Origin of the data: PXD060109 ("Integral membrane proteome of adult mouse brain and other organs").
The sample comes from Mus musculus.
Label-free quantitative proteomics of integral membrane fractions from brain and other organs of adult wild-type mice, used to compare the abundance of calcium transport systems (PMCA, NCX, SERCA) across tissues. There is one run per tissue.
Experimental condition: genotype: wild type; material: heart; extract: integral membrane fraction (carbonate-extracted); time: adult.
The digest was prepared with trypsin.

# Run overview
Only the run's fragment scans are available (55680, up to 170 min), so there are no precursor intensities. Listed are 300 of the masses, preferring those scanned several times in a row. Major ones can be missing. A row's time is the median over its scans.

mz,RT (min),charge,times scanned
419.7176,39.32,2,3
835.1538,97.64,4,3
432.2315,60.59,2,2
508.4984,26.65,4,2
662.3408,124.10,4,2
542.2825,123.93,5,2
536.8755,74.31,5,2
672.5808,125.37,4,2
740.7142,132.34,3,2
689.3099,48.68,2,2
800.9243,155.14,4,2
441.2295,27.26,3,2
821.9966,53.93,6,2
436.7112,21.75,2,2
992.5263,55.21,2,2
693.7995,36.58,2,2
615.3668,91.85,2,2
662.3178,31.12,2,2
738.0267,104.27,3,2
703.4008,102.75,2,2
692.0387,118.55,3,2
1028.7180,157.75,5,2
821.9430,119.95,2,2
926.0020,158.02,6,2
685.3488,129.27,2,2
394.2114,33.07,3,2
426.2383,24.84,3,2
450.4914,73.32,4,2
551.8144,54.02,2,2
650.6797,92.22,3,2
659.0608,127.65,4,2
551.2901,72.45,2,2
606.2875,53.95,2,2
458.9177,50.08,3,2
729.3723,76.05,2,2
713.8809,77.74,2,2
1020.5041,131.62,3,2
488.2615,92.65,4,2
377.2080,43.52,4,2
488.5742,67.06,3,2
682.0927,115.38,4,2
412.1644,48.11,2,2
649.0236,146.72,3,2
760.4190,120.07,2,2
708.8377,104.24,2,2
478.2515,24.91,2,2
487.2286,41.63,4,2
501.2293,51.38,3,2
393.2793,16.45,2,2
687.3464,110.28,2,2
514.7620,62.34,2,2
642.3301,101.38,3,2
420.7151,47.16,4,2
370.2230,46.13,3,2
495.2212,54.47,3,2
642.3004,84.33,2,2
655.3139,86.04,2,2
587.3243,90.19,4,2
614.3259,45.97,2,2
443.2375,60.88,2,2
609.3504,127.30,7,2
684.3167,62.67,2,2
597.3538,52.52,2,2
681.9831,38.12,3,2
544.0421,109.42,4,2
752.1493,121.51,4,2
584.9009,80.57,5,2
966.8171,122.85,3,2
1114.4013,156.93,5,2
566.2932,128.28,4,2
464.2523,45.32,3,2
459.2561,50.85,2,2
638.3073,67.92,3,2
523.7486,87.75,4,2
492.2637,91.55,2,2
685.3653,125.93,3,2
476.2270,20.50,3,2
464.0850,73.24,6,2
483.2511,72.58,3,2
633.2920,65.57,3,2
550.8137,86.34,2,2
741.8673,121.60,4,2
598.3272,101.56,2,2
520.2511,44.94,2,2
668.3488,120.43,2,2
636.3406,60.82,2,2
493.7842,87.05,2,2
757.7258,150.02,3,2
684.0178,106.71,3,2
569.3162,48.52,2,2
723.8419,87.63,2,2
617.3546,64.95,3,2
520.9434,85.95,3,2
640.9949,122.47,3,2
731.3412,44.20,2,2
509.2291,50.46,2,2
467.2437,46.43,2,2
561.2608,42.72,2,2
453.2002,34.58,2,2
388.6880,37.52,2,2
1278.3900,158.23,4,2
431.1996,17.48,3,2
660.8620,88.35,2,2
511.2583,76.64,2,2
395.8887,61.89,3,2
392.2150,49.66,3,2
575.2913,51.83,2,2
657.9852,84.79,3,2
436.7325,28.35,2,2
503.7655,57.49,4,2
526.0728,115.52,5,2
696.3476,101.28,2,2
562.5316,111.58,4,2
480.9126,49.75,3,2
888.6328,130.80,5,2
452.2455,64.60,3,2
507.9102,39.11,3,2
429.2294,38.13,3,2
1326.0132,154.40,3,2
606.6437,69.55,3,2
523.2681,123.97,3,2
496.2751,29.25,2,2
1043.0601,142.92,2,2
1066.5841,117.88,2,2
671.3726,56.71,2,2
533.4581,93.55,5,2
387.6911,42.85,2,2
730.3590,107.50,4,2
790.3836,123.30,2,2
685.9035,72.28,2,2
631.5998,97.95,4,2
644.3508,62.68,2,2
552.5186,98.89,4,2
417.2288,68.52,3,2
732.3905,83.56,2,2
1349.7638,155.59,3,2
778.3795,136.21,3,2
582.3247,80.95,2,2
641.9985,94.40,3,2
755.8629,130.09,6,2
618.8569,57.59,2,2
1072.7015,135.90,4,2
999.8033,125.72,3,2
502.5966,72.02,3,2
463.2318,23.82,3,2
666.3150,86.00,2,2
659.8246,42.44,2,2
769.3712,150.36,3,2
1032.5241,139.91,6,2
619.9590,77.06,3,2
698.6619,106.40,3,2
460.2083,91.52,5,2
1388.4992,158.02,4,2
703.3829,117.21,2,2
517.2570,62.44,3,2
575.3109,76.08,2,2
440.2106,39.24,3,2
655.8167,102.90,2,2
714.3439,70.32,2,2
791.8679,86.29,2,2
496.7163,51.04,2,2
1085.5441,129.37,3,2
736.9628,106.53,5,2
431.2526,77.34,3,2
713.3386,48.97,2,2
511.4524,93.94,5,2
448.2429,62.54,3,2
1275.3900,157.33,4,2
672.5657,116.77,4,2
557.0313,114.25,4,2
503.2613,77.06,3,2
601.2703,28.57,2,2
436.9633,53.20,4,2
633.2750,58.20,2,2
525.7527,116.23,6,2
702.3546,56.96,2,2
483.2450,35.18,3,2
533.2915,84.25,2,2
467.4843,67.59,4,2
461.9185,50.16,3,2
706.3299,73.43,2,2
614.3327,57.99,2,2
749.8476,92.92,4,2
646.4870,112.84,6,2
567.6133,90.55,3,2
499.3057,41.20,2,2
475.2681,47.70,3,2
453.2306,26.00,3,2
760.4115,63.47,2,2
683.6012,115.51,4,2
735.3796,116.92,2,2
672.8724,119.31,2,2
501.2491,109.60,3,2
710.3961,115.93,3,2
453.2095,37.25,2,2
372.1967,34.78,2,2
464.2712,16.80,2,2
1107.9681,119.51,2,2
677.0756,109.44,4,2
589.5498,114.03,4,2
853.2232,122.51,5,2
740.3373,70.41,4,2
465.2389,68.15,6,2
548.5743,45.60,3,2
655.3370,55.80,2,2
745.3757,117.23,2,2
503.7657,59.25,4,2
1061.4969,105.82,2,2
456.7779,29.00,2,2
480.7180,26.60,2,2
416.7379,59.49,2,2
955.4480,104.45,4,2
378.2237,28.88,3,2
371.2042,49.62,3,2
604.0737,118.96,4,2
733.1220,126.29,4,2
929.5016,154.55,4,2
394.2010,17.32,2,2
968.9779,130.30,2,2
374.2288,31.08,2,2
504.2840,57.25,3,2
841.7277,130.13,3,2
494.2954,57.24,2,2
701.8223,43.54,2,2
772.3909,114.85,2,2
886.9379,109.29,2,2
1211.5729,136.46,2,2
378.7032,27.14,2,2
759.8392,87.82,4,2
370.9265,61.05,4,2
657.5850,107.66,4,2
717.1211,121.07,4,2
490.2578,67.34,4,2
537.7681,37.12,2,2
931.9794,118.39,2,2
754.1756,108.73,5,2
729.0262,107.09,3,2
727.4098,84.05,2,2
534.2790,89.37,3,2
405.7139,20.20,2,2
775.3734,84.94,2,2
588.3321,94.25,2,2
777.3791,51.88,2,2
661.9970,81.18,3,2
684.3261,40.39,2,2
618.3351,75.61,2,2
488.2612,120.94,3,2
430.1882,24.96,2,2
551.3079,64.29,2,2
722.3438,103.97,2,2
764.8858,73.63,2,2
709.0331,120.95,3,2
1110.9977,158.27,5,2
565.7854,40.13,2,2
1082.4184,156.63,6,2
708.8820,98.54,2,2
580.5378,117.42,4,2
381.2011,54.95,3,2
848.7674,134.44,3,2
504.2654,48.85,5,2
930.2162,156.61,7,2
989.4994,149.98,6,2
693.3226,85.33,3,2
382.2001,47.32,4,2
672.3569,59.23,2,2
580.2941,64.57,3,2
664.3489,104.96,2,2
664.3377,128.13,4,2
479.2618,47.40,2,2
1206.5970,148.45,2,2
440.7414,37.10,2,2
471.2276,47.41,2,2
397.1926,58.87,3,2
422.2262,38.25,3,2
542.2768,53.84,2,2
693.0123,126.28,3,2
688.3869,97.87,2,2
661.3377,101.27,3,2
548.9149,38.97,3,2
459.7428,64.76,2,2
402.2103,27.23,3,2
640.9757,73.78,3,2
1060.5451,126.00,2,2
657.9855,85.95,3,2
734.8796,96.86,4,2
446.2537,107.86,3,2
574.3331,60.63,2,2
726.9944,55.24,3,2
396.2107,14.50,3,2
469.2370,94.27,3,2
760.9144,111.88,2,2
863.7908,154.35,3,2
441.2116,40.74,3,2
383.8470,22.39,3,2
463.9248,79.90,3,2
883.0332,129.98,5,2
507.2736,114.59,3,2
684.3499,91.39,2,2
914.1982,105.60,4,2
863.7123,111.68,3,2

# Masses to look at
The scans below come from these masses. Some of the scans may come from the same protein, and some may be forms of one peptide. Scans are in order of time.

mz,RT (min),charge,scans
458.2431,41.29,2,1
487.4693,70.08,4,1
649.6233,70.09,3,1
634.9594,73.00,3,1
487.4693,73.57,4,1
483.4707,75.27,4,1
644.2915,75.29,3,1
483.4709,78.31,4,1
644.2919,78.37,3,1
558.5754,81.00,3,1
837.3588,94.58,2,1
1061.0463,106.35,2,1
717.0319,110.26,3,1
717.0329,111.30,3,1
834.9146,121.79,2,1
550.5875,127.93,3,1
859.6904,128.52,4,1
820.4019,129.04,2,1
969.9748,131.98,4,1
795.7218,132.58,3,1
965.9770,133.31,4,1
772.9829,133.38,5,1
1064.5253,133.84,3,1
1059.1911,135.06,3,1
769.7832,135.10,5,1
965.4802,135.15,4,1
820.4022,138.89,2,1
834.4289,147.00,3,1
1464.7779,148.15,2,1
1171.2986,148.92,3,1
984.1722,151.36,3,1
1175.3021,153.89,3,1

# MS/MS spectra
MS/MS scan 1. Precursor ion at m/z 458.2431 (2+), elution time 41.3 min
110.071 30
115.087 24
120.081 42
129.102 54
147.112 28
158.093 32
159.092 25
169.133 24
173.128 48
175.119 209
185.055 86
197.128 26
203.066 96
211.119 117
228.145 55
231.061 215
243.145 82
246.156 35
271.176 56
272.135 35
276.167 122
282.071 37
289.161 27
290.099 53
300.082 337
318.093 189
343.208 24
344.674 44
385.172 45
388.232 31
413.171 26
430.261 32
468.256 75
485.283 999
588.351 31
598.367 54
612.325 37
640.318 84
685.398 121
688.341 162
Candidates:
#1 ARPWETR - 80%
#2 other - 20%
Source protein: NADH-ubiquinone oxidoreductase 75 kDa subunit, mitochondrial (Ndufs1, Q91VD9), if the peptide is right
Peaks accounted for:
- 175.12: y1
- 688.34: y5
- 276.17: y2
- 211.12: b2-NH3
- 640.32: b5
- 228.15: b2
- 344.67: y5^2+
- 612.33: a5
- 158.09: y1-NH3
- 159.09: immonium W

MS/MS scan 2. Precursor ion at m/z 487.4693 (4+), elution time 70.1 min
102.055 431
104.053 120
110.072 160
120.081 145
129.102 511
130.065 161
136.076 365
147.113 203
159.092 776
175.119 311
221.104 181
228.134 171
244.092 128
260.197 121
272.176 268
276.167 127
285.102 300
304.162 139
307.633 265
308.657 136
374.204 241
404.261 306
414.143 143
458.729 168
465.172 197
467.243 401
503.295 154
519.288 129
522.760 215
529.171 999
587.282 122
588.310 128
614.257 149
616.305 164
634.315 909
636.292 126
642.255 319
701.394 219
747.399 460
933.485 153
Candidates:
#1 M[+15.9949]HEDINEEWIS[+27.9949]DKTR - 85%
#2 other - 15%
Source protein: NADH-ubiquinone oxidoreductase 75 kDa subunit, mitochondrial (Ndufs1, Q91VD9)
Peaks accounted for:
- 529.17: b4
- 634.32: y5
- 159.09: immonium W
- 747.40: y6
- 102.06: immonium E
- 467.24: y7^2+
- 642.26: b5
- 175.12: y1
- 404.26: y3
- 285.10: b2
- 374.20: y6^2+
- 522.76: y8-H2O^2+
- 465.17: b4-CH4SO
- 221.10: b2-CH4SO
- 228.13: int(IN)
- 458.73: y7-NH3^2+
- 616.31: y5-H2O
- 110.07: immonium H
- 933.49: y7
- 614.26: a5
- 414.14: b3
- 308.66: y5-H2O^2+
- 519.29: y4
- 244.09: int(NE)
- 276.17: y2
- 587.28: y9-H2O^2+
- 104.05: immonium M

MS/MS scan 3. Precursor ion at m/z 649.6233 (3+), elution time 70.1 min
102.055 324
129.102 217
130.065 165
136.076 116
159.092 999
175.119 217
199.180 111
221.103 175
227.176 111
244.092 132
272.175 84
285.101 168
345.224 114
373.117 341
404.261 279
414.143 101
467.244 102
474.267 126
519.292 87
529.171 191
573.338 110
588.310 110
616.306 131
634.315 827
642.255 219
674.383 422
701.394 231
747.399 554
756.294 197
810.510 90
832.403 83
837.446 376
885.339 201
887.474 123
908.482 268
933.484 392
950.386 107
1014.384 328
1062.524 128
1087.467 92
The same neutral mass as scan 2, in a different charge state and at about the same time. The peaks in common include that scan's b5, y1, y3, y4, y5, y6, y7 and y7^2+.
Candidates:
#1 M[+15.9949]HEDINEEWIS[+27.9949]DKTR - 85%
#2 other - 15%
Source protein: NADH-ubiquinone oxidoreductase 75 kDa subunit, mitochondrial (Ndufs1, Q91VD9)
Peaks accounted for:
- 159.09: immonium W
- 634.32: y5
- 747.40: y6
- 933.48: y7
- 1014.38: b8
- 102.06: immonium E
- 404.26: y3
- 642.26: b5
- 175.12: y1
- 885.34: b7
- 756.29: b6
- 529.17: b4
- 221.10: b2-CH4SO
- 285.10: b2
- 244.09: int(NE)
- 616.31: y5-H2O
- 1062.52: y8
- 950.39: b8-CH4SO
- 467.24: y7^2+
- 414.14: b3
- 519.29: y4

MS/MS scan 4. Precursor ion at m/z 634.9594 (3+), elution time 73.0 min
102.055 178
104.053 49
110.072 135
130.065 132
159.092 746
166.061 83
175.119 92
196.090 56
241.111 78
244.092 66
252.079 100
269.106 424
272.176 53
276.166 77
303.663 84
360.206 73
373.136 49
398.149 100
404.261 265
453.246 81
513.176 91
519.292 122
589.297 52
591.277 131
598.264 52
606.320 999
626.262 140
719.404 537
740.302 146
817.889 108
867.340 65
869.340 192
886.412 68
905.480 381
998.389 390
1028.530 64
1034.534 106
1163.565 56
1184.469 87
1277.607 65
Relative to scan 3, the neutral mass is about 43.99 Da lighter. Shared peaks include scan 3's y1, y3 and y4.
Candidates:
#1 MHEDINEEWISDKTR - 99%
Source protein: NADH-ubiquinone oxidoreductase 75 kDa subunit, mitochondrial (Ndufs1, Q91VD9)
Peaks accounted for:
- 606.32: y5
- 159.09: immonium W
- 719.40: y6
- 269.11: b2
- 998.39: b8
- 905.48: y7
- 404.26: y3
- 869.34: b7
- 102.06: immonium E
- 740.30: b6
- 626.26: b5
- 110.07: immonium H
- 591.28: y14^3+
- 519.29: y4
- 817.89: y13^2+
- 1034.53: y8
- 398.15: b3
- 175.12: y1
- 513.18: b4
- 1184.47: b9
- 303.66: y5^2+
- 453.25: y7^2+
- 241.11: a2
- 276.17: y2
- 360.21: y6^2+
- 886.41: y14^2+
- 244.09: int(NE)
- 1277.61: y10
- 1163.57: y9
- 589.30: y5-NH3
- 598.26: a5
- 104.05: immonium M
- 373.14: int(NEE)

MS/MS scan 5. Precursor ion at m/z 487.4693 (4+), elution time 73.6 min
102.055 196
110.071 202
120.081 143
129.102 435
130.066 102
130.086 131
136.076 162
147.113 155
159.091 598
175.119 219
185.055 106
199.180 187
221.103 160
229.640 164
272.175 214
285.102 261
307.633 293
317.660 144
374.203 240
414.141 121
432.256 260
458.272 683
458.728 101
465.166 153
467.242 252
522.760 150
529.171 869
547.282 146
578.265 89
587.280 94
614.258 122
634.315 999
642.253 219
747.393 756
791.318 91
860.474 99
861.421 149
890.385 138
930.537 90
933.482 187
Same precursor as scan 2, but 3 min later. A modification may sit on another residue here, which would move the fragments between the two sites. The peaks in common include that scan's b4, b5, y1, y5, y6, y6^2+, y7 and y7^2+.
Candidates:
#1 M[+15.9949]HEDINEEWISDKT[+27.9949]R - 85%
#2 other - 15%
Source protein: NADH-ubiquinone oxidoreductase 75 kDa subunit, mitochondrial (Ndufs1, Q91VD9)
Peaks accounted for:
- 634.32: y5
- 529.17: b4
- 747.39: y6
- 159.09: immonium W
- 285.10: b2
- 432.26: y3
- 467.24: y7^2+
- 374.20: y6^2+
- 642.25: b5
- 175.12: y1
- 110.07: immonium H
- 102.06: immonium E
- 933.48: y7
- 221.10: b2-CH4SO
- 522.76: y8-H2O^2+
- 547.28: y4
- 317.66: y5^2+
- 614.26: a5
- 414.14: b3
- 458.73: y7-NH3^2+
- 587.28: y9-H2O^2+

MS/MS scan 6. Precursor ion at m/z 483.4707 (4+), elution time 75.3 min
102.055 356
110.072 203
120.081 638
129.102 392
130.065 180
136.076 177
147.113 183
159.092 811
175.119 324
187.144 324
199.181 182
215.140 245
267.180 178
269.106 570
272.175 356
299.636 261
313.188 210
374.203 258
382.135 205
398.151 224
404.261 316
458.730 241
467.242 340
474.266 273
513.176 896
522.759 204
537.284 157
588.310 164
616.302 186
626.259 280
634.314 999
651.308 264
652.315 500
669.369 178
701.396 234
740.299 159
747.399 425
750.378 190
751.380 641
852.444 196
Compared with scan 3, this peptide measures about 15.99 Da lighter. The peaks in common include that scan's y1, y3, y5, y6 and y7^2+. Shifted by that mass: that scan's b2 to 269.11, b3 to 398.15, b4 to 513.18, b5 to 626.26, b6 to 740.30.
Candidates:
#1 MHEDINEEWIS[+27.9949]DKTR - 85%
#2 other - 15%
Source protein: NADH-ubiquinone oxidoreductase 75 kDa subunit, mitochondrial (Ndufs1, Q91VD9)
Peaks accounted for:
- 634.31: y5
- 513.18: b4
- 159.09: immonium W
- 269.11: b2
- 747.40: y6
- 102.06: immonium E
- 467.24: y7^2+
- 175.12: y1
- 404.26: y3
- 626.26: b5
- 374.20: y6^2+
- 458.73: y7-NH3^2+
- 398.15: b3
- 382.14: int(HED)
- 522.76: y8-H2O^2+
- 110.07: immonium H
- 616.30: y5-H2O
- 740.30: b6

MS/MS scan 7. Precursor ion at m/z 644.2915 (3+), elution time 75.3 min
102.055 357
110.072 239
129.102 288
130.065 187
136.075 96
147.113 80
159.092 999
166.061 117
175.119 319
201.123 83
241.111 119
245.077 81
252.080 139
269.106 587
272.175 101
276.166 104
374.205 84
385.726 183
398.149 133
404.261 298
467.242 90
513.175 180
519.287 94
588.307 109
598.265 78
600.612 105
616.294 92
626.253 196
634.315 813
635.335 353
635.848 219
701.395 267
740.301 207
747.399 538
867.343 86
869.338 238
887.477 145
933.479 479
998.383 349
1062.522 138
Same neutral mass as scan 6, at another charge and at about the same time. The peaks in common include that scan's b5, b6, y1, y3, y5, y6, y6^2+ and y7^2+.
Candidates:
#1 MHEDINEEWIS[+27.9949]DKTR - 90%
Source protein: NADH-ubiquinone oxidoreductase 75 kDa subunit, mitochondrial (Ndufs1, Q91VD9)
Peaks accounted for:
- 159.09: immonium W
- 634.32: y5
- 269.11: b2
- 747.40: y6
- 933.48: y7
- 102.06: immonium E
- 998.38: b8
- 175.12: y1
- 404.26: y3
- 110.07: immonium H
- 869.34: b7
- 740.30: b6
- 626.25: b5
- 513.18: b4
- 1062.52: y8
- 398.15: b3
- 241.11: a2
- 600.61: y14^3+
- 276.17: y2
- 519.29: y4
- 467.24: y7^2+
- 374.21: y6^2+
- 245.08: int(ED)
- 598.27: a5

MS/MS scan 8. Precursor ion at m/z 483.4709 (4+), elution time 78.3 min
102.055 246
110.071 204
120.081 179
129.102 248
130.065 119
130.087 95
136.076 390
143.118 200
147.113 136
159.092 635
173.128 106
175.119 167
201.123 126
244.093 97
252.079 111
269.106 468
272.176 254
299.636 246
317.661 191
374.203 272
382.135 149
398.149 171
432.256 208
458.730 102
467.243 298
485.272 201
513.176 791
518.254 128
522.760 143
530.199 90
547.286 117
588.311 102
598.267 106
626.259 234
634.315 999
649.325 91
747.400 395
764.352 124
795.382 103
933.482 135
The same precursor as scan 6, but 3 min later. A modification may sit on another residue here, which would move the fragments between the two sites. Recurring here: that scan's b3, b4, b5, y1, y5, y6, y6^2+ and y7^2+.
Candidates:
#1 MHEDINEEWISDKT[+27.9949]R - 85%
#2 MHEDINEEWISDK[+27.9949]TR - 5%
The peaks do not settle the modification site.
Source protein: NADH-ubiquinone oxidoreductase 75 kDa subunit, mitochondrial (Ndufs1, Q91VD9)
Fragments explained for the first candidate:
- 634.32: y5
- 513.18: b4
- 159.09: immonium W
- 269.11: b2
- 747.40: y6
- 467.24: y7^2+
- 374.20: y6^2+
- 102.06: immonium E
- 626.26: b5
- 432.26: y3
- 110.07: immonium H
- 317.66: y5^2+
- 398.15: b3
- 175.12: y1
- 382.14: int(HED)
- 522.76: y8-H2O^2+
- 933.48: y7
- 201.12: int(IS)
- 547.29: y4
- 598.27: a5
- 173.13: int(IS-CO)
- 458.73: y7-NH3^2+
- 244.09: int(NE)

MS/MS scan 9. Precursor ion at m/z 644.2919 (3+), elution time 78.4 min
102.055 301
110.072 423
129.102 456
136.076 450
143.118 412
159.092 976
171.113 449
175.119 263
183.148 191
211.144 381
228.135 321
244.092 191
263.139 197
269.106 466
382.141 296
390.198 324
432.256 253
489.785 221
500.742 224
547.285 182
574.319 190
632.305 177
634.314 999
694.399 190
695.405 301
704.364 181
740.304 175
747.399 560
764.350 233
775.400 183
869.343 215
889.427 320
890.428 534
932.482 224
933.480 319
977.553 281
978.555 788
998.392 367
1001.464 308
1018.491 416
Same neutral mass as scan 6, at another charge, but 3 min later. A modification may sit on another residue here, which would move the fragments between the two sites. Shared peaks include that scan's b2, b6, y1, y5 and y6.
Candidates:
#1 MHEDINEEWISDK[+27.9949]TR - 75%
#2 MHEDINEEWISDKT[+27.9949]R - 15%
The peaks do not settle the modification site.
Source protein: NADH-ubiquinone oxidoreductase 75 kDa subunit, mitochondrial (Ndufs1, Q91VD9)
Fragments explained for the first candidate:
- 634.31: y5
- 159.09: immonium W
- 747.40: y6
- 269.11: b2
- 110.07: immonium H
- 998.39: b8
- 933.48: y7
- 102.06: immonium E
- 175.12: y1
- 432.26: y3
- 869.34: b7
- 547.29: y4
- 740.30: b6

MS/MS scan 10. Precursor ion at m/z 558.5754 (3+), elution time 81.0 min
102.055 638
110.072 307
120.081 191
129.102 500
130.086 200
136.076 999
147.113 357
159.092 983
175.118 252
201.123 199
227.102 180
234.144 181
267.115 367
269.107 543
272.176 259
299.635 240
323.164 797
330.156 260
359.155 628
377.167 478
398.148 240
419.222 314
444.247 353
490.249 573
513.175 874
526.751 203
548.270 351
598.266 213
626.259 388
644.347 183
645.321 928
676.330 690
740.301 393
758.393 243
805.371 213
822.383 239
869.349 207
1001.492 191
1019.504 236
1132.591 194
Against scan 7, this peptide measures about 257.15 Da lighter. Recurring here: scan 7's b2, b3, b4, b5, b6 and b7. Shifted by that mass: scan 7's y3 to 147.11 (y1 here), y5 to 377.17 (y3 here), y6 to 490.25 (y4 here), y7 to 676.33 (y5 here), y8 to 805.37 (y6 here).
Candidates:
#1 MHEDINEEWIS[+27.9949]DK - 90%
Source protein: NADH-ubiquinone oxidoreductase 75 kDa subunit, mitochondrial (Ndufs1, Q91VD9)
Peaks accounted for:
- 159.09: immonium W
- 513.18: b4
- 676.33: y5
- 102.06: immonium E
- 359.16: y3-H2O
- 490.25: y4
- 269.11: b2
- 129.10: y1-H2O
- 377.17: y3
- 740.30: b6
- 626.26: b5
- 147.11: y1
- 110.07: immonium H
- 330.16: y5-NH3^2+
- 398.15: b3
- 805.37: y6
- 598.27: a5
- 869.35: b7
- 130.09: y1-NH3

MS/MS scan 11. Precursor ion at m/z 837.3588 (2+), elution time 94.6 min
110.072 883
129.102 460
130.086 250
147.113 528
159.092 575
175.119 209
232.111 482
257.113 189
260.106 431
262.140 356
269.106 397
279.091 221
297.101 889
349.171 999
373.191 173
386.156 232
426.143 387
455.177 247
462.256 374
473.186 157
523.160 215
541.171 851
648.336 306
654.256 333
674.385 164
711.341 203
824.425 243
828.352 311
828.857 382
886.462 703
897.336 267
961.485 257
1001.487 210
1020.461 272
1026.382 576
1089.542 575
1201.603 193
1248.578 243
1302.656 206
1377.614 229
Candidates:
#1 [+27.9949]-MHEDINEEWISDK - 85%
#2 other - 15%
Source protein: NADH-ubiquinone oxidoreductase 75 kDa subunit, mitochondrial (Ndufs1, Q91VD9)
Peaks accounted for:
- 349.17: y3
- 297.10: b2
- 110.07: immonium H
- 541.17: b4
- 1026.38: b8
- 159.09: immonium W
- 147.11: y1
- 129.10: y1-H2O
- 269.11: a2
- 426.14: b3
- 828.86: precursor-H2O^2+ iso1
- 462.26: y4
- 262.14: y2
- 654.26: b5
- 828.35: precursor-H2O^2+
- 648.34: y5
- 1020.46: y8
- 897.34: b7
- 130.09: y1-NH3
- 1248.58: y10
- 1377.61: y11
- 279.09: b2-H2O
- 523.16: b4-H2O

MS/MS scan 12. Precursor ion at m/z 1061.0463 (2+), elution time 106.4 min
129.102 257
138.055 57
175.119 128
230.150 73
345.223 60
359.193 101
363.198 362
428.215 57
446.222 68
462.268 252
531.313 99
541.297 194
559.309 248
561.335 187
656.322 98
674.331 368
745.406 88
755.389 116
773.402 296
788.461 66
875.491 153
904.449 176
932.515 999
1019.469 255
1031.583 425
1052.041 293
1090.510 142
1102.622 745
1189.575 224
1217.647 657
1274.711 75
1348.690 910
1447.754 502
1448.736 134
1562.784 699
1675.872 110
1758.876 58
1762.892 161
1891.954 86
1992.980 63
Candidates:
#1 KTESIDVMDAVGSNIVVSTR - 99%
Source protein: NADH-ubiquinone oxidoreductase 75 kDa subunit, mitochondrial (Ndufs1, Q91VD9)
Peaks accounted for:
- 932.52: y9
- 1348.69: y13
- 1102.62: y11
- 1562.78: y15
- 1217.65: y12
- 1447.75: y14
- 1031.58: y10
- 674.33: b6
- 363.20: y3
- 773.40: b7
- 1052.04: precursor-H2O^2+
- 1019.47: b9
- 462.27: y4
- 559.31: b5
- 1189.58: b11
- 541.30: b5-H2O
- 561.34: y5
- 904.45: b8
- 1762.89: y17
- 875.49: y8
- 1090.51: b10
- 175.12: y1
- 755.39: b7-H2O
- 1675.87: y16
- 359.19: b3
- 531.31: a5
- 656.32: b6-H2O
- 745.41: a7
- 1891.95: y18
- 230.15: b2
- 446.22: b4
- 788.46: y7
- 1992.98: y19
- 428.22: b4-H2O

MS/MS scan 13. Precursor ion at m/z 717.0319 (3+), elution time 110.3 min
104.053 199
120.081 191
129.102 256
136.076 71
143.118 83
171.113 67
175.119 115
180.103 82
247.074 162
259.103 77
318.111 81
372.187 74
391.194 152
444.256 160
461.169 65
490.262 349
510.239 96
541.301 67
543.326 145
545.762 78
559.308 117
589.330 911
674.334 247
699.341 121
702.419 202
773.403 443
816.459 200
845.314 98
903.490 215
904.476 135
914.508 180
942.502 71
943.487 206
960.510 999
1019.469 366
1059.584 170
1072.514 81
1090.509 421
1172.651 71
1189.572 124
Compared with scan 12, the neutral mass is about 28.00 Da heavier. Shared peaks include scan 12's b5, b6, b7, b9, b10, b11 and y1. Shifted by that mass: scan 12's y3 to 391.19, y4 to 490.26, y5 to 589.33, y7 to 816.46, y8 to 903.49.
Candidates:
#1 KTESIDVMDAVGSNIVVS[+27.9949]TR - 55%
#2 KTESIDVMDAVGSNIVVST[+27.9949]R - 30%
The peaks do not settle the modification site.
Source protein: NADH-ubiquinone oxidoreductase 75 kDa subunit, mitochondrial (Ndufs1, Q91VD9)
Fragments explained for the first candidate:
- 960.51: y9
- 589.33: y5
- 773.40: b7
- 1090.51: b10
- 1019.47: b9
- 490.26: y4
- 674.33: b6
- 903.49: y8
- 943.49: y9-NH3
- 702.42: y6
- 816.46: y7
- 104.05: immonium M
- 1059.58: y10
- 247.07: int(MD)
- 391.19: y3
- 1189.57: b11
- 559.31: b5
- 175.12: y1
- 510.24: b9^2+
- 143.12: int(AV-CO)
- 180.10: b3^2+
- 318.11: int(MDA)
- 545.76: b10^2+
- 259.10: int(GSN)
- 372.19: int(GSNI)
- 942.50: y9-H2O
- 171.11: int(AV)
- 541.30: b5-H2O
- 461.17: int(DVMD)

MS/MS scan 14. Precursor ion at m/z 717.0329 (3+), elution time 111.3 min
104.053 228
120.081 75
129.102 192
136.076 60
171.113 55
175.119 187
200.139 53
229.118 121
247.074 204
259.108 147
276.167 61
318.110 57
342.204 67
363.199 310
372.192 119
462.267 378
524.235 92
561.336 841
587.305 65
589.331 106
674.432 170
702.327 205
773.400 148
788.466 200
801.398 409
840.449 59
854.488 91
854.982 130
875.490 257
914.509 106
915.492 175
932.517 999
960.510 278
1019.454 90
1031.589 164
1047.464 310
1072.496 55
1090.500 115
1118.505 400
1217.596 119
Compared with scan 12, this peptide measures about 28.00 Da heavier. Shared peaks include that scan's y1, y3, y4, y5, y7, y8, y9 and y10. Shifted by that mass: that scan's b5 to 587.31, b6 to 702.33, b7 to 801.40, b9 to 1047.46, b10 to 1118.51.
Candidates:
#1 KTES[+27.9949]IDVMDAVGSNIVVSTR - 55%
#2 KT[+27.9949]ESIDVMDAVGSNIVVSTR - 30%
#3 other - 15%
The peaks do not settle the modification site.
Source protein: NADH-ubiquinone oxidoreductase 75 kDa subunit, mitochondrial (Ndufs1, Q91VD9)
Fragments explained for the first candidate:
- 932.52: y9
- 561.34: y5
- 801.40: b7
- 1118.51: b10
- 462.27: y4
- 363.20: y3
- 1047.46: b9
- 875.49: y8
- 104.05: immonium M
- 702.33: b6
- 247.07: int(MD)
- 788.47: y7
- 175.12: y1
- 915.49: y9-NH3
- 1031.59: y10
- 773.40: a7
- 229.12: int(S[+27.9949]I)
- 914.51: y9-H2O
- 524.24: b9^2+
- 587.31: b5
- 276.17: y2
- 318.11: int(MDA)
- 171.11: int(AV)

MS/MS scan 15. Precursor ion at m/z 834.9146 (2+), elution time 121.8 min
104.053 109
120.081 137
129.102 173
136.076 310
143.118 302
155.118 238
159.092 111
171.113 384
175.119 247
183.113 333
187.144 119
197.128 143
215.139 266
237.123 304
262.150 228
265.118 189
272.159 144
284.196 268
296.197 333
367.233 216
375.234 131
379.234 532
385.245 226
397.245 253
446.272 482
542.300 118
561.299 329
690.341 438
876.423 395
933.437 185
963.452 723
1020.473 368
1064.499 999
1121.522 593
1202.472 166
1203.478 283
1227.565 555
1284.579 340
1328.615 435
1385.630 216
Candidates: none found

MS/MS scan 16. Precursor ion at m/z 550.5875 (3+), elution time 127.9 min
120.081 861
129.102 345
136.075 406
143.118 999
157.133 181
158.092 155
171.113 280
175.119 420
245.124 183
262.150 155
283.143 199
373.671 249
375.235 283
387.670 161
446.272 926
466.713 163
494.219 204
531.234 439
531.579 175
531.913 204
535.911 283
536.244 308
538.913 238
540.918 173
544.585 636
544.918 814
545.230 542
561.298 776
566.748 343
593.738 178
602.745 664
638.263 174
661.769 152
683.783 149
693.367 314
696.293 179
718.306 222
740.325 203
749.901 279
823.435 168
Candidates:
#1 GLLTYTSWEDALSR plus a calcium ion in place of two protons (+37.947 Da), site not determined - 90%
Source protein: NADH-ubiquinone oxidoreductase 75 kDa subunit, mitochondrial (Ndufs1, Q91VD9)
Peaks accounted for:
- 143.12: a2
- 446.27: y4
- 544.92: precursor-H2O^3+ iso1
- 561.30: y5
- 544.59: precursor-H2O^3+
- 175.12: y1
- 136.08: immonium Y
- 375.24: y3
- 171.11: b2
- 531.91: y13^3+ iso1
- 740.33: y12^2+
- 245.12: y2-NH3
- 531.58: y13^3+
- 158.09: y1-NH3
- 262.15: y2
- 683.78: y11^2+

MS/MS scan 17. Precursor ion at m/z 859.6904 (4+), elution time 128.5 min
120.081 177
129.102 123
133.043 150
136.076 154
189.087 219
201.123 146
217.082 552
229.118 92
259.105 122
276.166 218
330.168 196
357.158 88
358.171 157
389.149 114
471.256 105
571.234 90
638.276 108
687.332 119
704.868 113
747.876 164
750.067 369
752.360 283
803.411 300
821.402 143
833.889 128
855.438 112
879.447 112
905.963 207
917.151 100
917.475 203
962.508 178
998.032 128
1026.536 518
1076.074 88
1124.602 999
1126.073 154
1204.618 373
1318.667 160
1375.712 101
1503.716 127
Candidates:
#1 SELSGNVIDIC[+57.0215]PVGALTSKPYAFTARPWETR - 90%
Source protein: NADH-ubiquinone oxidoreductase 75 kDa subunit, mitochondrial (Ndufs1, Q91VD9)
Peaks accounted for:
- 1124.60: y20^2+
- 217.08: b2
- 1026.54: y18^2+
- 1204.62: y21^2+
- 750.07: y20^3+
- 803.41: y21^3+
- 189.09: a2
- 276.17: y2
- 905.96: y15^2+
- 330.17: b3
- 962.51: y16^2+
- 120.08: immonium F
- 747.88: y12^2+
- 1318.67: y23^2+
- 358.17: int(SGNV)
- 136.08: immonium Y
- 133.04: immonium C(cam)
- 201.12: int(LS)
- 998.03: y17^2+
- 259.11: int(SGN)
- 687.33: b7
- 389.15: int(DIC[+57.0215])
- 879.45: y23^3+
- 855.44: y14^2+
- 917.15: y24^3+
- 229.12: int(ID)
- 571.23: b6-NH3
- 357.16: int(C[+57.0215]PV)
- 1076.07: y19^2+

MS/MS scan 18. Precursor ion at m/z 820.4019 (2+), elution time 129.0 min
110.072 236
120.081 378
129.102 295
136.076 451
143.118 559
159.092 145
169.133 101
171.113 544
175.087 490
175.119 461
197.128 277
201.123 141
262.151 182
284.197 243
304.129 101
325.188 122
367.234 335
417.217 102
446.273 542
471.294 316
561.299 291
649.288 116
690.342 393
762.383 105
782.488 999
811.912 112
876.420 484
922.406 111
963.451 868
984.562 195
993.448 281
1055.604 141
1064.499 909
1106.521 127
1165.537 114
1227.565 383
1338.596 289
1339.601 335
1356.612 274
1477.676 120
Against scan 16, the neutral mass is about 9.95 Da lighter. Recurring here: scan 16's b2, y1, y2, y4 and y5.
Candidates:
#1 GLLT[+27.9949]YTSWEDALSR - 90%
Source protein: NADH-ubiquinone oxidoreductase 75 kDa subunit, mitochondrial (Ndufs1, Q91VD9)
Peaks accounted for:
- 1064.50: y9
- 963.45: y8
- 143.12: a2
- 171.11: b2
- 446.27: y4
- 876.42: y7
- 175.12: y1
- 136.08: immonium Y
- 690.34: y6
- 1227.57: y10
- 1339.60: y11-H2O iso1
- 561.30: y5
- 1338.60: y11-H2O
- 1356.61: y11
- 284.20: b3
- 262.15: y2
- 159.09: immonium W
- 201.12: int(LS)

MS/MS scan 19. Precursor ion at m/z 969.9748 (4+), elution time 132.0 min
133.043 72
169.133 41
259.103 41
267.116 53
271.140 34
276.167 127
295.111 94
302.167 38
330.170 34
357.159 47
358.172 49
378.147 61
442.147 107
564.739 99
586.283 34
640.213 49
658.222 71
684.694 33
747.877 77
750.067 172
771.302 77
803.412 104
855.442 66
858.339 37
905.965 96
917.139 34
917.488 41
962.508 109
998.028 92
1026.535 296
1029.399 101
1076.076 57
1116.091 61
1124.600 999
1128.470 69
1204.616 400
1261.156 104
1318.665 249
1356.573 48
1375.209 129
Relative to scan 17, this peptide measures about 441.14 Da heavier. The peaks in common include that scan's y18^2+, y19^2+, y20^2+, y20^3+, y21^2+, y21^3+, y23^2+ and y24^3+. Moved by the same mass: that scan's b2 to 658.22 (b5 here), b3 to 771.30 (b6 here), b7 to 1128.47 (b10 here).
Candidates:
#1 M[+15.9949]FM[+15.9949]SELSGNVIDIC[+57.0215]PVGALTSKPYAFTARPWETR - 99%
Source protein: NADH-ubiquinone oxidoreductase 75 kDa subunit, mitochondrial (Ndufs1, Q91VD9)
Peaks accounted for:
- 1124.60: y20^2+
- 1204.62: y21^2+
- 1026.54: y18^2+
- 1318.67: y23^2+
- 750.07: y20^3+
- 1375.21: y24^2+
- 276.17: y2
- 962.51: y16^2+
- 442.15: b3
- 1261.16: y22^2+
- 803.41: y21^3+
- 1029.40: b9
- 905.97: y15^2+
- 295.11: b2
- 998.03: y17^2+
- 771.30: b6
- 747.88: y12^2+
- 133.04: immonium C(cam)
- 658.22: b5
- 1128.47: b10
- 855.44: y14^2+
- 1116.09: y20-NH3^2+
- 378.15: b3-CH4SO
- 1076.08: y19^2+
- 267.12: a2
- 640.21: b5-H2O
- 358.17: int(SGNV)
- 1356.57: b12
- 357.16: int(C[+57.0215]PV)
- 259.10: int(SGN)
- 858.34: b7
- 271.14: int(GNV)
- 917.14: y24^3+
- 684.69: y18^3+

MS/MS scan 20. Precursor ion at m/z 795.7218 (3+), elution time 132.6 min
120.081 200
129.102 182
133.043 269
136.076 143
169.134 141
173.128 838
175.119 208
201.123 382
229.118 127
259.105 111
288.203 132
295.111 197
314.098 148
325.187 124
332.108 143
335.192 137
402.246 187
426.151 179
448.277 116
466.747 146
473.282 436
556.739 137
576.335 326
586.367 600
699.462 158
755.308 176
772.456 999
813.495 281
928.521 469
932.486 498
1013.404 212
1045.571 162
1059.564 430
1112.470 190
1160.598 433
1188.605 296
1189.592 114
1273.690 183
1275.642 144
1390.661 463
Candidates:
#1 M[+15.9949]FMSELSGNVIDIC[+57.0215]PVGALTSK - 90%
#2 MFM[+15.9949]SELSGNVIDIC[+57.0215]PVGALTSK - 5%
The peaks do not settle the modification site.
Source protein: NADH-ubiquinone oxidoreductase 75 kDa subunit, mitochondrial (Ndufs1, Q91VD9)
Fragments explained for the first candidate:
- 772.46: y8
- 932.49: y9
- 1160.60: y11
- 576.34: y6
- 133.04: immonium C(cam)
- 1013.40: b9
- 120.08: immonium F
- 295.11: b2
- 1112.47: b10
- 1273.69: y12
- 129.10: y1-H2O
- 426.15: b3
- 755.31: b6
- 1045.57: y10
- 466.75: y9^2+
- 335.19: y3
- 325.19: int(PVGA)
- 448.28: y4
- 259.11: int(SGN)

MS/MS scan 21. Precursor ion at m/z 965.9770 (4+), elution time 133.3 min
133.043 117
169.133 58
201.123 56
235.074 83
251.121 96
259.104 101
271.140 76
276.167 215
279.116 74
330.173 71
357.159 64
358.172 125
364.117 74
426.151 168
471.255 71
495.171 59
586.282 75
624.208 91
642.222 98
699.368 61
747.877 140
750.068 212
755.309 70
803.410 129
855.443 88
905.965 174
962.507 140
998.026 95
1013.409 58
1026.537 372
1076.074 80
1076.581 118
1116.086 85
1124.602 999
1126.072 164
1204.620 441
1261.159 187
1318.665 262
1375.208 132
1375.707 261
Compared with scan 19, this peptide measures about 15.99 Da lighter. Recurring here: that scan's y19^2+, y20^2+, y20^3+, y21^2+, y21^3+, y22^2+, y23^2+ and y24^2+. Shifted by that mass: that scan's b2 to 279.12, b3 to 426.15, b5 to 642.22, b6 to 755.31, b9 to 1013.41.
Candidates:
#1 MFM[+15.9949]SELSGNVIDIC[+57.0215]PVGALTSKPYAFTARPWETR - 85%
#2 M[+15.9949]FMSELSGNVIDIC[+57.0215]PVGALTSKPYAFTARPWETR - 10%
The peaks do not settle the modification site.
Source protein: NADH-ubiquinone oxidoreductase 75 kDa subunit, mitochondrial (Ndufs1, Q91VD9)
Fragments explained for the first candidate:
- 1124.60: y20^2+
- 1204.62: y21^2+
- 1026.54: y18^2+
- 1318.67: y23^2+
- 1375.71: y24^2+ iso1
- 276.17: y2
- 750.07: y20^3+
- 1261.16: y22^2+
- 905.97: y15^2+
- 426.15: b3
- 962.51: y16^2+
- 747.88: y12^2+
- 1375.21: y24^2+
- 803.41: y21^3+
- 358.17: int(SGNV)
- 1076.58: y19^2+ iso1
- 133.04: immonium C(cam)
- 259.10: int(SGN)
- 642.22: b5
- 251.12: a2
- 998.03: y17^2+
- 624.21: b5-H2O
- 855.44: y14^2+
- 1116.09: y20-NH3^2+
- 235.07: int(M[+15.9949]S)
- 1076.07: y19^2+
- 271.14: int(GNV)
- 364.12: int(M[+15.9949]SE)
- 279.12: b2
- 755.31: b6
- 357.16: int(C[+57.0215]PV)
- 495.17: b4-H2O
- 1013.41: b9
- 201.12: int(LS)

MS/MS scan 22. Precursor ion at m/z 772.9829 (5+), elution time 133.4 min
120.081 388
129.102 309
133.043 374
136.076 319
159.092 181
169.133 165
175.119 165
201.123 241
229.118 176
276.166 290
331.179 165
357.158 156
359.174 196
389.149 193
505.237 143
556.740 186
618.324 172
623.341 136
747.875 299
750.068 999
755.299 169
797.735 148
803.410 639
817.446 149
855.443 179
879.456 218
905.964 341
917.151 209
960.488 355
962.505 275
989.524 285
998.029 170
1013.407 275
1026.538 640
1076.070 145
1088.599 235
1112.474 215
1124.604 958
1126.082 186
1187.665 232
Candidates:
#1 M[+15.9949]FMSELSGNVIDIC[+57.0215]PVGALTSKPYAFTARPWETR - 50%
#2 MFM[+15.9949]SELSGNVIDIC[+57.0215]PVGALTSKPYAFTARPWETR - 40%
The peaks do not settle the modification site.
Source protein: NADH-ubiquinone oxidoreductase 75 kDa subunit, mitochondrial (Ndufs1, Q91VD9)
Fragments explained for the first candidate:
- 750.07: y20^3+
- 1124.60: y20^2+
- 1026.54: y18^2+
- 803.41: y21^3+
- 120.08: immonium F
- 133.04: immonium C(cam)
- 905.96: y15^2+
- 136.08: immonium Y
- 747.88: y12^2+
- 276.17: y2
- 962.51: y16^2+
- 1013.41: b9
- 201.12: int(LS)
- 879.46: y23^3+
- 1112.47: b10
- 917.15: y24^3+
- 389.15: int(DIC[+57.0215])
- 159.09: immonium W
- 855.44: y14^2+
- 229.12: int(ID)
- 998.03: y17^2+
- 175.12: y1
- 357.16: int(C[+57.0215]PV)
- 1076.07: y19^2+

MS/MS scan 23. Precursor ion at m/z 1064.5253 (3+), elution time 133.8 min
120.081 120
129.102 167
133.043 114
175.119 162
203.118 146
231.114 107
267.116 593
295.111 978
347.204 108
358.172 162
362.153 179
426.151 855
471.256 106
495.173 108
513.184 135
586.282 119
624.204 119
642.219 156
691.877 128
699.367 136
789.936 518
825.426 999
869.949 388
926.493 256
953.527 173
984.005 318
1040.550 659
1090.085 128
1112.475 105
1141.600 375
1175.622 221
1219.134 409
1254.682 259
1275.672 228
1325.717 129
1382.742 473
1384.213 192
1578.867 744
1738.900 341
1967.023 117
Against scan 21, the neutral mass is about 669.32 Da lighter. Recurring here: that scan's b3 and b5. Shifted by that mass, divided by the ion's charge: scan 21's y18^2+ to 691.88 (y13^2+ here), y20^2+ to 789.94 (y15^2+ here), y21^2+ to 869.95 (y16^2+ here), y22^2+ to 926.49 (y17^2+ here), y23^2+ to 984.01 (y18^2+ here).
Candidates:
#1 M[+15.9949]FMSELSGNVIDIC[+57.0215]PVGALTSKPYAFTAR - 98%
Source protein: NADH-ubiquinone oxidoreductase 75 kDa subunit, mitochondrial (Ndufs1, Q91VD9)
Peaks accounted for:
- 825.43: y7
- 295.11: b2
- 426.15: b3
- 1578.87: y15
- 1040.55: y9
- 267.12: a2
- 789.94: y15^2+
- 1382.74: y13
- 1219.13: y23^2+
- 869.95: y16^2+
- 1141.60: y10
- 1738.90: y16
- 984.01: y18^2+
- 1254.68: y11
- 926.49: y17^2+
- 1275.67: y24^2+
- 1175.62: y22^2+
- 362.15: b3-CH4SO
- 953.53: y8
- 358.17: int(SGNV)
- 175.12: y1
- 642.22: b5
- 513.18: b4
- 1325.72: y12
- 691.88: y13^2+
- 1090.09: y20^2+
- 120.08: immonium F
- 1967.02: y18
- 133.04: immonium C(cam)
- 347.20: y3
- 495.17: b4-H2O
- 231.11: b2-CH4SO
- 1112.48: b10

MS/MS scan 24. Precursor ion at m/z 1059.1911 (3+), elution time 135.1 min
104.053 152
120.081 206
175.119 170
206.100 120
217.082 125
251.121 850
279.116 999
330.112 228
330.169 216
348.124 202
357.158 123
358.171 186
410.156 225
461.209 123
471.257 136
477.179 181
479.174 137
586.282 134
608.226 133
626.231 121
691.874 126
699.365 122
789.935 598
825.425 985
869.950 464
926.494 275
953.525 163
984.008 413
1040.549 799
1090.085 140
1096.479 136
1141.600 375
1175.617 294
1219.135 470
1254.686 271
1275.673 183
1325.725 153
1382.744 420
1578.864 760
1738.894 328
Compared with scan 23, this peptide measures about 16.00 Da lighter. Shared peaks include scan 23's y16, y16^2+, y17^2+, y18^2+, y20^2+, y22^2+, y23^2+ and y24^2+. Shifted by that mass: that scan's b2 to 279.12, b3 to 410.16, b5 to 626.23, b10 to 1096.48.
Candidates:
#1 MFMSELSGNVIDIC[+57.0215]PVGALTSKPYAFTAR - 99%
Source protein: NADH-ubiquinone oxidoreductase 75 kDa subunit, mitochondrial (Ndufs1, Q91VD9)
Peaks accounted for:
- 279.12: b2
- 825.43: y7
- 251.12: a2
- 1040.55: y9
- 1578.86: y15
- 789.94: y15^2+
- 1219.14: y23^2+
- 869.95: y16^2+
- 1382.74: y13
- 984.01: y18^2+
- 1141.60: y10
- 1738.89: y16
- 1175.62: y22^2+
- 926.49: y17^2+
- 1254.69: y11
- 330.11: int(MSE-H2O)
- 410.16: b3
- 330.17: int(SEL)
- 120.08: immonium F
- 348.12: int(MSE)
- 358.17: int(SGNV)
- 1275.67: y24^2+
- 175.12: y1
- 953.53: y8
- 1325.73: y12
- 104.05: immonium M
- 1090.09: y20^2+
- 479.17: b4-H2O
- 1096.48: b10
- 608.23: b5-H2O
- 691.87: y13^2+
- 217.08: int(SE)
- 461.21: int(MSEL)
- 357.16: int(C[+57.0215]PV)
- 626.23: b5

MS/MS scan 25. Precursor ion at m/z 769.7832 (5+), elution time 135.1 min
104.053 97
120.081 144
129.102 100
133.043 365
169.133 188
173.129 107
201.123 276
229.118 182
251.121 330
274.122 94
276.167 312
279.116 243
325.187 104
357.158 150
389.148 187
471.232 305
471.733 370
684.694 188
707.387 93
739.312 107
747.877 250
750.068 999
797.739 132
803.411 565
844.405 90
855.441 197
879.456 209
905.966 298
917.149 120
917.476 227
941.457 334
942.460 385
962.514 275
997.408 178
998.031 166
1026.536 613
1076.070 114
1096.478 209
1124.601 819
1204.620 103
Against scan 21, this peptide measures about 16.00 Da lighter. Recurring here: that scan's y16^2+, y17^2+, y18^2+, y19^2+, y20^2+, y20^3+, y21^2+ and y21^3+. Shifted by that mass: scan 21's b6 to 739.31, b9 to 997.41.
Candidates:
#1 MFMSELSGNVIDIC[+57.0215]PVGALTSKPYAFTARPWETR - 90%
Source protein: NADH-ubiquinone oxidoreductase 75 kDa subunit, mitochondrial (Ndufs1, Q91VD9)
Peaks accounted for:
- 750.07: y20^3+
- 1124.60: y20^2+
- 1026.54: y18^2+
- 803.41: y21^3+
- 133.04: immonium C(cam)
- 251.12: a2
- 276.17: y2
- 905.97: y15^2+
- 201.12: int(LS)
- 962.51: y16^2+
- 747.88: y12^2+
- 279.12: b2
- 917.48: y24^3+ iso1
- 879.46: y23^3+
- 1096.48: b10
- 855.44: y14^2+
- 684.69: y18^3+
- 389.15: int(DIC[+57.0215])
- 229.12: int(ID)
- 997.41: b9
- 998.03: y17^2+
- 357.16: int(C[+57.0215]PV)
- 120.08: immonium F
- 917.15: y24^3+
- 1076.07: y19^2+
- 739.31: b6
- 173.13: int(LS-CO)
- 325.19: int(PVGA)
- 1204.62: y21^2+
- 104.05: immonium M
- 274.12: int(IC[+57.0215])

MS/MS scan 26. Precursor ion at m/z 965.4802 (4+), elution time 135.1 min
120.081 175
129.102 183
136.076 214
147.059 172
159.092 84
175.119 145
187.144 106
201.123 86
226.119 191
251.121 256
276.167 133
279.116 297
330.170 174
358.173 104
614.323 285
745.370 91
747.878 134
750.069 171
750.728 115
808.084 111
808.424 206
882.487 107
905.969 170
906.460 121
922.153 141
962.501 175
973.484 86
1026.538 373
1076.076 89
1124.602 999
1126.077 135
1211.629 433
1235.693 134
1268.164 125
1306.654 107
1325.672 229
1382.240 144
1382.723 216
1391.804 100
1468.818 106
Candidates:
#1 MFMSELSGNVIDIC[+71.0371]PVGALTSKPYAFTARPWETR - 40%
#2 other - 60%
Source protein: NADH-ubiquinone oxidoreductase 75 kDa subunit, mitochondrial (Ndufs1, Q91VD9), if the peptide is right
Peaks accounted for:
- 1124.60: y20^2+
- 1211.63: y21^2+
- 1026.54: y18^2+
- 279.12: b2
- 251.12: a2
- 1325.67: y23^2+
- 136.08: immonium Y
- 808.42: y21^3+ iso1
- 962.50: y16^2+
- 120.08: immonium F
- 750.07: y20^3+
- 905.97: y15^2+
- 175.12: y1
- 1382.24: y24^2+
- 747.88: y12^2+
- 276.17: y2
- 1268.16: y22^2+
- 808.08: y21^3+
- 358.17: int(SGNV)
- 1076.08: y19^2+
- 201.12: int(LS)
- 159.09: immonium W

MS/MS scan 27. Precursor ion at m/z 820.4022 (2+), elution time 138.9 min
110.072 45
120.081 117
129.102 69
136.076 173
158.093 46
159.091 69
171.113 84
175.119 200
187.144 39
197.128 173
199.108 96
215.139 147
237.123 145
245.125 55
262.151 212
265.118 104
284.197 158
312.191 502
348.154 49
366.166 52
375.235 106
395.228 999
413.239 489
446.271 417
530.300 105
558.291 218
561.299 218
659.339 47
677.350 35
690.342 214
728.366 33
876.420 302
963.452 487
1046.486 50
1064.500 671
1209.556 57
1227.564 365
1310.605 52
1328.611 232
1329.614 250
Same precursor as scan 18, but 10 min later. A modification may sit on another residue here, which would move the fragments between the two sites. Shared peaks include scan 18's y2, y4, y5, y6, y7, y8, y9 and y10.
Candidates:
#1 [+27.9949]-GLLTYTSWEDALSR - 90%
Source protein: NADH-ubiquinone oxidoreductase 75 kDa subunit, mitochondrial (Ndufs1, Q91VD9)
Peaks accounted for:
- 395.23: b4-H2O
- 1064.50: y9
- 312.19: b3
- 413.24: b4
- 963.45: y8
- 446.27: y4
- 1227.56: y10
- 876.42: y7
- 1329.61: y11 iso1
- 1328.61: y11
- 561.30: y5
- 558.29: b5-H2O
- 690.34: y6
- 262.15: y2
- 175.12: y1
- 136.08: immonium Y
- 197.13: int(LT-H2O)
- 284.20: a3
- 215.14: int(LT)
- 237.12: int(TY-CO)
- 375.24: y3
- 265.12: int(TY)
- 199.11: b2
- 171.11: a2
- 159.09: immonium W
- 1209.56: y10-H2O
- 245.13: y2-NH3
- 1310.61: y11-H2O
- 366.17: int(TYT)
- 1046.49: y9-H2O
- 348.15: int(TYT-H2O)
- 659.34: b6-H2O
- 158.09: y1-NH3
- 187.14: int(LT-CO)
- 677.35: b6

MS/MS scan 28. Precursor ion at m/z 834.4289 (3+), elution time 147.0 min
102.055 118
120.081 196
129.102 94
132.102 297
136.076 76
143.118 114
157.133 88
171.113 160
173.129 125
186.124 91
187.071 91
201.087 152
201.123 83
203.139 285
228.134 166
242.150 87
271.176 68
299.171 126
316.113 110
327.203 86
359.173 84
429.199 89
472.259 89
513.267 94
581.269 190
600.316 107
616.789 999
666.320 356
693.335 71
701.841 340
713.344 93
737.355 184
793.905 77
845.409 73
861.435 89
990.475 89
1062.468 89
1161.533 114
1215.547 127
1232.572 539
Candidates:
#1 VAGMLQNFEGNAVAAIAGGLVDAEAL - 90%
Source protein: NADH-ubiquinone oxidoreductase 75 kDa subunit, mitochondrial (Ndufs1, Q91VD9)
Peaks accounted for:
- 1232.57: b12
- 132.10: y1
- 203.14: y2
- 120.08: immonium F
- 228.13: b3
- 171.11: b2
- 1215.55: b12-NH3
- 299.17: int(IAGG)
- 102.06: immonium E
- 143.12: a2
- 1161.53: b11
- 316.11: int(DAE)
- 600.32: b6
- 990.48: b9
- 861.44: b8
- 472.26: b5
- 242.15: int(AVA)
- 327.20: int(AAIA)
- 359.17: b4

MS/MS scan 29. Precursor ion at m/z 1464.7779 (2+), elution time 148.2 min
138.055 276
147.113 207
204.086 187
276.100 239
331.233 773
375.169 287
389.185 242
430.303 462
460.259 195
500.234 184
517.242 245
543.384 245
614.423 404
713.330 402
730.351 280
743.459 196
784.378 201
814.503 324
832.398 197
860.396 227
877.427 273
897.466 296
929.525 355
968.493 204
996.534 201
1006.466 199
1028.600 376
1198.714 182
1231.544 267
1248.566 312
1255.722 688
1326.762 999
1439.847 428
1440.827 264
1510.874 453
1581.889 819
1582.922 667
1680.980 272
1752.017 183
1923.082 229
Candidates:
#1 VAGM[+15.9949]LQNFEGNAVAAIAGGLVDAEALVALK - 99%
Source protein: NADH-ubiquinone oxidoreductase 75 kDa subunit, mitochondrial (Ndufs1, Q91VD9)
Peaks accounted for:
- 1326.76: y14
- 331.23: y3
- 1255.72: y13
- 430.30: y4
- 1510.87: y16
- 1439.85: y15
- 614.42: y6
- 713.33: b7-NH3
- 1028.60: y10
- 929.53: y9
- 814.50: y8
- 1248.57: b12
- 375.17: b4
- 730.35: b7
- 877.43: b8
- 1680.98: y18
- 1231.54: b12-NH3
- 543.38: y5
- 389.19: int(M[+15.9949]LQ)
- 276.10: int(AGM[+15.9949])
- 1923.08: y21
- 860.40: b8-NH3
- 147.11: y1
- 1006.47: b9
- 743.46: y7
- 1752.02: y19
- 1198.71: y12

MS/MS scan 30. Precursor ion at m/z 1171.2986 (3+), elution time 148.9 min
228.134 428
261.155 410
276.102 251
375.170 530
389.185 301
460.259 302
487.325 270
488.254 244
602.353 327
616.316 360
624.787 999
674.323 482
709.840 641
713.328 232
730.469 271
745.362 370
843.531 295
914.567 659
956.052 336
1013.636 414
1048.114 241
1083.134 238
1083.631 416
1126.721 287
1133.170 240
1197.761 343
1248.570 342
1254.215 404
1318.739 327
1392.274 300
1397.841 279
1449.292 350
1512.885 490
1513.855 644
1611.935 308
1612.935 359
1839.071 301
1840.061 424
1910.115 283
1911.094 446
Against scan 29, this peptide measures about 583.33 Da heavier. Shared peaks include scan 29's b4 and b12. Shifted by that mass: that scan's y3 to 914.57 (y8 here), y4 to 1013.64 (y9 here), y5 to 1126.72 (y10 here), y6 to 1197.76 (y11 here), y8 to 1397.84 (y13 here).
Candidates:
#1 VAGM[+15.9949]LQNFEGNAVAAIAGGLVDAEALVALKDLLNK - 99%
Source protein: NADH-ubiquinone oxidoreductase 75 kDa subunit, mitochondrial (Ndufs1, Q91VD9)
Peaks accounted for:
- 914.57: y8
- 375.17: b4
- 228.13: b3
- 1840.06: y18 iso1
- 1083.63: y22^2+ iso1
- 1013.64: y9
- 261.16: y2
- 616.32: b6
- 1612.94: y15 iso1
- 1197.76: y11
- 1248.57: b12
- 602.35: y5
- 1611.94: y15
- 460.26: a5
- 389.19: int(M[+15.9949]LQ)
- 1839.07: y18
- 843.53: y7
- 1126.72: y10
- 1910.12: y19
- 1397.84: y13
- 487.33: y4
- 276.10: int(AGM[+15.9949])
- 488.25: b5
- 1083.13: y22^2+
- 713.33: b7-NH3

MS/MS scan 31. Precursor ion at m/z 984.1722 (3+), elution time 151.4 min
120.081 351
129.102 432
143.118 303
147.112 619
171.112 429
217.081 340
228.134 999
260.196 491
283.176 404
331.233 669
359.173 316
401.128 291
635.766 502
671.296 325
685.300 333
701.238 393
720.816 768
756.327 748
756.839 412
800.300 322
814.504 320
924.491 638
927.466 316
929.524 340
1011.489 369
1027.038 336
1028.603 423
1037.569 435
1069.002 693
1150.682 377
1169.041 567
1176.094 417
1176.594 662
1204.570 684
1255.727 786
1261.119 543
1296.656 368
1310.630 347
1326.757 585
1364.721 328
Candidates:
#1 VAGMLQNFEGNAVAAIAGGLVDAEALVALK with a calcium ion in place of two protons (+37.947 Da); the site is not settled - 40%
#2 other - 60%
Source protein: NADH-ubiquinone oxidoreductase 75 kDa subunit, mitochondrial (Ndufs1, Q91VD9), if the peptide is right
Peaks accounted for:
- 228.13: b3
- 1255.73: y13
- 331.23: y3
- 1176.59: y24^2+ iso1
- 147.11: y1
- 1326.76: y14
- 260.20: y2
- 129.10: y1-H2O
- 171.11: b2
- 1028.60: y10
- 1176.09: y24^2+
- 1296.66: y26^2+
- 120.08: immonium F
- 929.52: y9
- 814.50: y8
- 927.47: y28^3+
- 359.17: b4
- 143.12: a2

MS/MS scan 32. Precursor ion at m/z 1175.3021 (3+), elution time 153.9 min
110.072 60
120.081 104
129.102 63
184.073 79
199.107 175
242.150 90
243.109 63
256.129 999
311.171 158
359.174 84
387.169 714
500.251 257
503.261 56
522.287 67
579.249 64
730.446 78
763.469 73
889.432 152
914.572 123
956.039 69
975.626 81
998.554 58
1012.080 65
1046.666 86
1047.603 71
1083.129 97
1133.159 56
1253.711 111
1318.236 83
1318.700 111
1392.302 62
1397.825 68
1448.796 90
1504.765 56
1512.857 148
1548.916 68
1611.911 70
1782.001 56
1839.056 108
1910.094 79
Compared with scan 30, the neutral mass is about 12.01 Da heavier. Shared peaks include scan 30's y8, y13, y15, y18, y19 and y22^2+. Shifted by that mass: that scan's b5 to 500.25.
Candidates:
#1 [+27.9949]-VAGMLQNFEGNAVAAIAGGLVDAEALVALKDLLNK - 90%
Source protein: NADH-ubiquinone oxidoreductase 75 kDa subunit, mitochondrial (Ndufs1, Q91VD9)
Peaks accounted for:
- 256.13: b3
- 387.17: b4
- 500.25: b5
- 199.11: b2
- 889.43: b8
- 1512.86: y14
- 914.57: y8
- 1253.71: y26^2+
- 1839.06: y18
- 120.08: immonium F
- 1083.13: y22^2+
- 242.15: int(LQ)
- 1448.80: y29^2+
- 359.17: a4
- 1318.24: y27^2+
- 1910.09: y19
- 730.45: y6
- 1047.60: y21^2+
- 1611.91: y15
- 1397.83: y13
- 1012.08: y20^2+
- 243.11: int(QN)
- 129.10: y1-H2O
- 503.26: int(LQNF)

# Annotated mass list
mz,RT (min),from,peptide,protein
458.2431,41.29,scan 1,ARPWETR (uncertain),"Ndufs1, if the peptide is right"
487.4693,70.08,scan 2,M[+15.9949]HEDINEEWIS[+27.9949]DKTR,Ndufs1
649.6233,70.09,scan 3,M[+15.9949]HEDINEEWIS[+27.9949]DKTR,Ndufs1
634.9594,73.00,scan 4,MHEDINEEWISDKTR,Ndufs1
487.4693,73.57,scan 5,M[+15.9949]HEDINEEWISDKT[+27.9949]R,Ndufs1
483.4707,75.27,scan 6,MHEDINEEWIS[+27.9949]DKTR,Ndufs1
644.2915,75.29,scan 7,MHEDINEEWIS[+27.9949]DKTR,Ndufs1
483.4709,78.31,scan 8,MHEDINEEWISDKT[+27.9949]R (site uncertain),Ndufs1
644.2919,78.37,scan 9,MHEDINEEWISDK[+27.9949]TR (site uncertain),Ndufs1
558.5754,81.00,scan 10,MHEDINEEWIS[+27.9949]DK,Ndufs1
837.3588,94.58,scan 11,[+27.9949]-MHEDINEEWISDK,Ndufs1
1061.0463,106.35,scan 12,KTESIDVMDAVGSNIVVSTR,Ndufs1
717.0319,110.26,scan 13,KTESIDVMDAVGSNIVVS[+27.9949]TR (site uncertain),Ndufs1
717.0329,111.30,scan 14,KTES[+27.9949]IDVMDAVGSNIVVSTR (site uncertain),Ndufs1
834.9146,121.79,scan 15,unassigned,-
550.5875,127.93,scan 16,"GLLTYTSWEDALSR plus a calcium ion in place of two protons (+37.947 Da), site not determined",Ndufs1
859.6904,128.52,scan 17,SELSGNVIDIC[+57.0215]PVGALTSKPYAFTARPWETR,Ndufs1
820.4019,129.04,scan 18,GLLT[+27.9949]YTSWEDALSR,Ndufs1
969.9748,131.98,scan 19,M[+15.9949]FM[+15.9949]SELSGNVIDIC[+57.0215]PVGALTSKPYAFTARPWETR,Ndufs1
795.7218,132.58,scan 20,M[+15.9949]FMSELSGNVIDIC[+57.0215]PVGALTSK (site uncertain),Ndufs1
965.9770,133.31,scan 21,MFM[+15.9949]SELSGNVIDIC[+57.0215]PVGALTSKPYAFTARPWETR (site uncertain),Ndufs1
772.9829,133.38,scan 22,M[+15.9949]FMSELSGNVIDIC[+57.0215]PVGALTSKPYAFTARPWETR (site uncertain),Ndufs1
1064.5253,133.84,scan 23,M[+15.9949]FMSELSGNVIDIC[+57.0215]PVGALTSKPYAFTAR,Ndufs1
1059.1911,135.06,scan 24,MFMSELSGNVIDIC[+57.0215]PVGALTSKPYAFTAR,Ndufs1
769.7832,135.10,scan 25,MFMSELSGNVIDIC[+57.0215]PVGALTSKPYAFTARPWETR,Ndufs1
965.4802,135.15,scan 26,MFMSELSGNVIDIC[+71.0371]PVGALTSKPYAFTARPWETR (only a guess),"Ndufs1, if the peptide is right"
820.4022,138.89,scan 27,[+27.9949]-GLLTYTSWEDALSR,Ndufs1
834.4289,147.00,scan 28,VAGMLQNFEGNAVAAIAGGLVDAEAL,Ndufs1
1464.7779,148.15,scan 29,VAGM[+15.9949]LQNFEGNAVAAIAGGLVDAEALVALK,Ndufs1
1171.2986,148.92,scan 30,VAGM[+15.9949]LQNFEGNAVAAIAGGLVDAEALVALKDLLNK,Ndufs1
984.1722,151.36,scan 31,"VAGMLQNFEGNAVAAIAGGLVDAEALVALK, carrying a calcium ion in place of two protons (+37.947 Da) at an undetermined site (only a guess)","Ndufs1, if the peptide is right"
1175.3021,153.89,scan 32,[+27.9949]-VAGMLQNFEGNAVAAIAGGLVDAEALVALKDLLNK,Ndufs1

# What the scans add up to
- Scans 2, 3, 4, 5, 6, 7, 8, 9, 10, 11, 12, 13, 14, 16, 17, 18, 19, 20, 21, 22, 23, 24, 25, 27, 28, 29, 30 and 32: 11 peptides of NADH-ubiquinone oxidoreductase 75 kDa subunit, mitochondrial (Ndufs1, Q91VD9). These scans cover residues 213-266, 277-291 and 312-360 of its 727 residues. Scans 1, 26 and 31 may belong here too.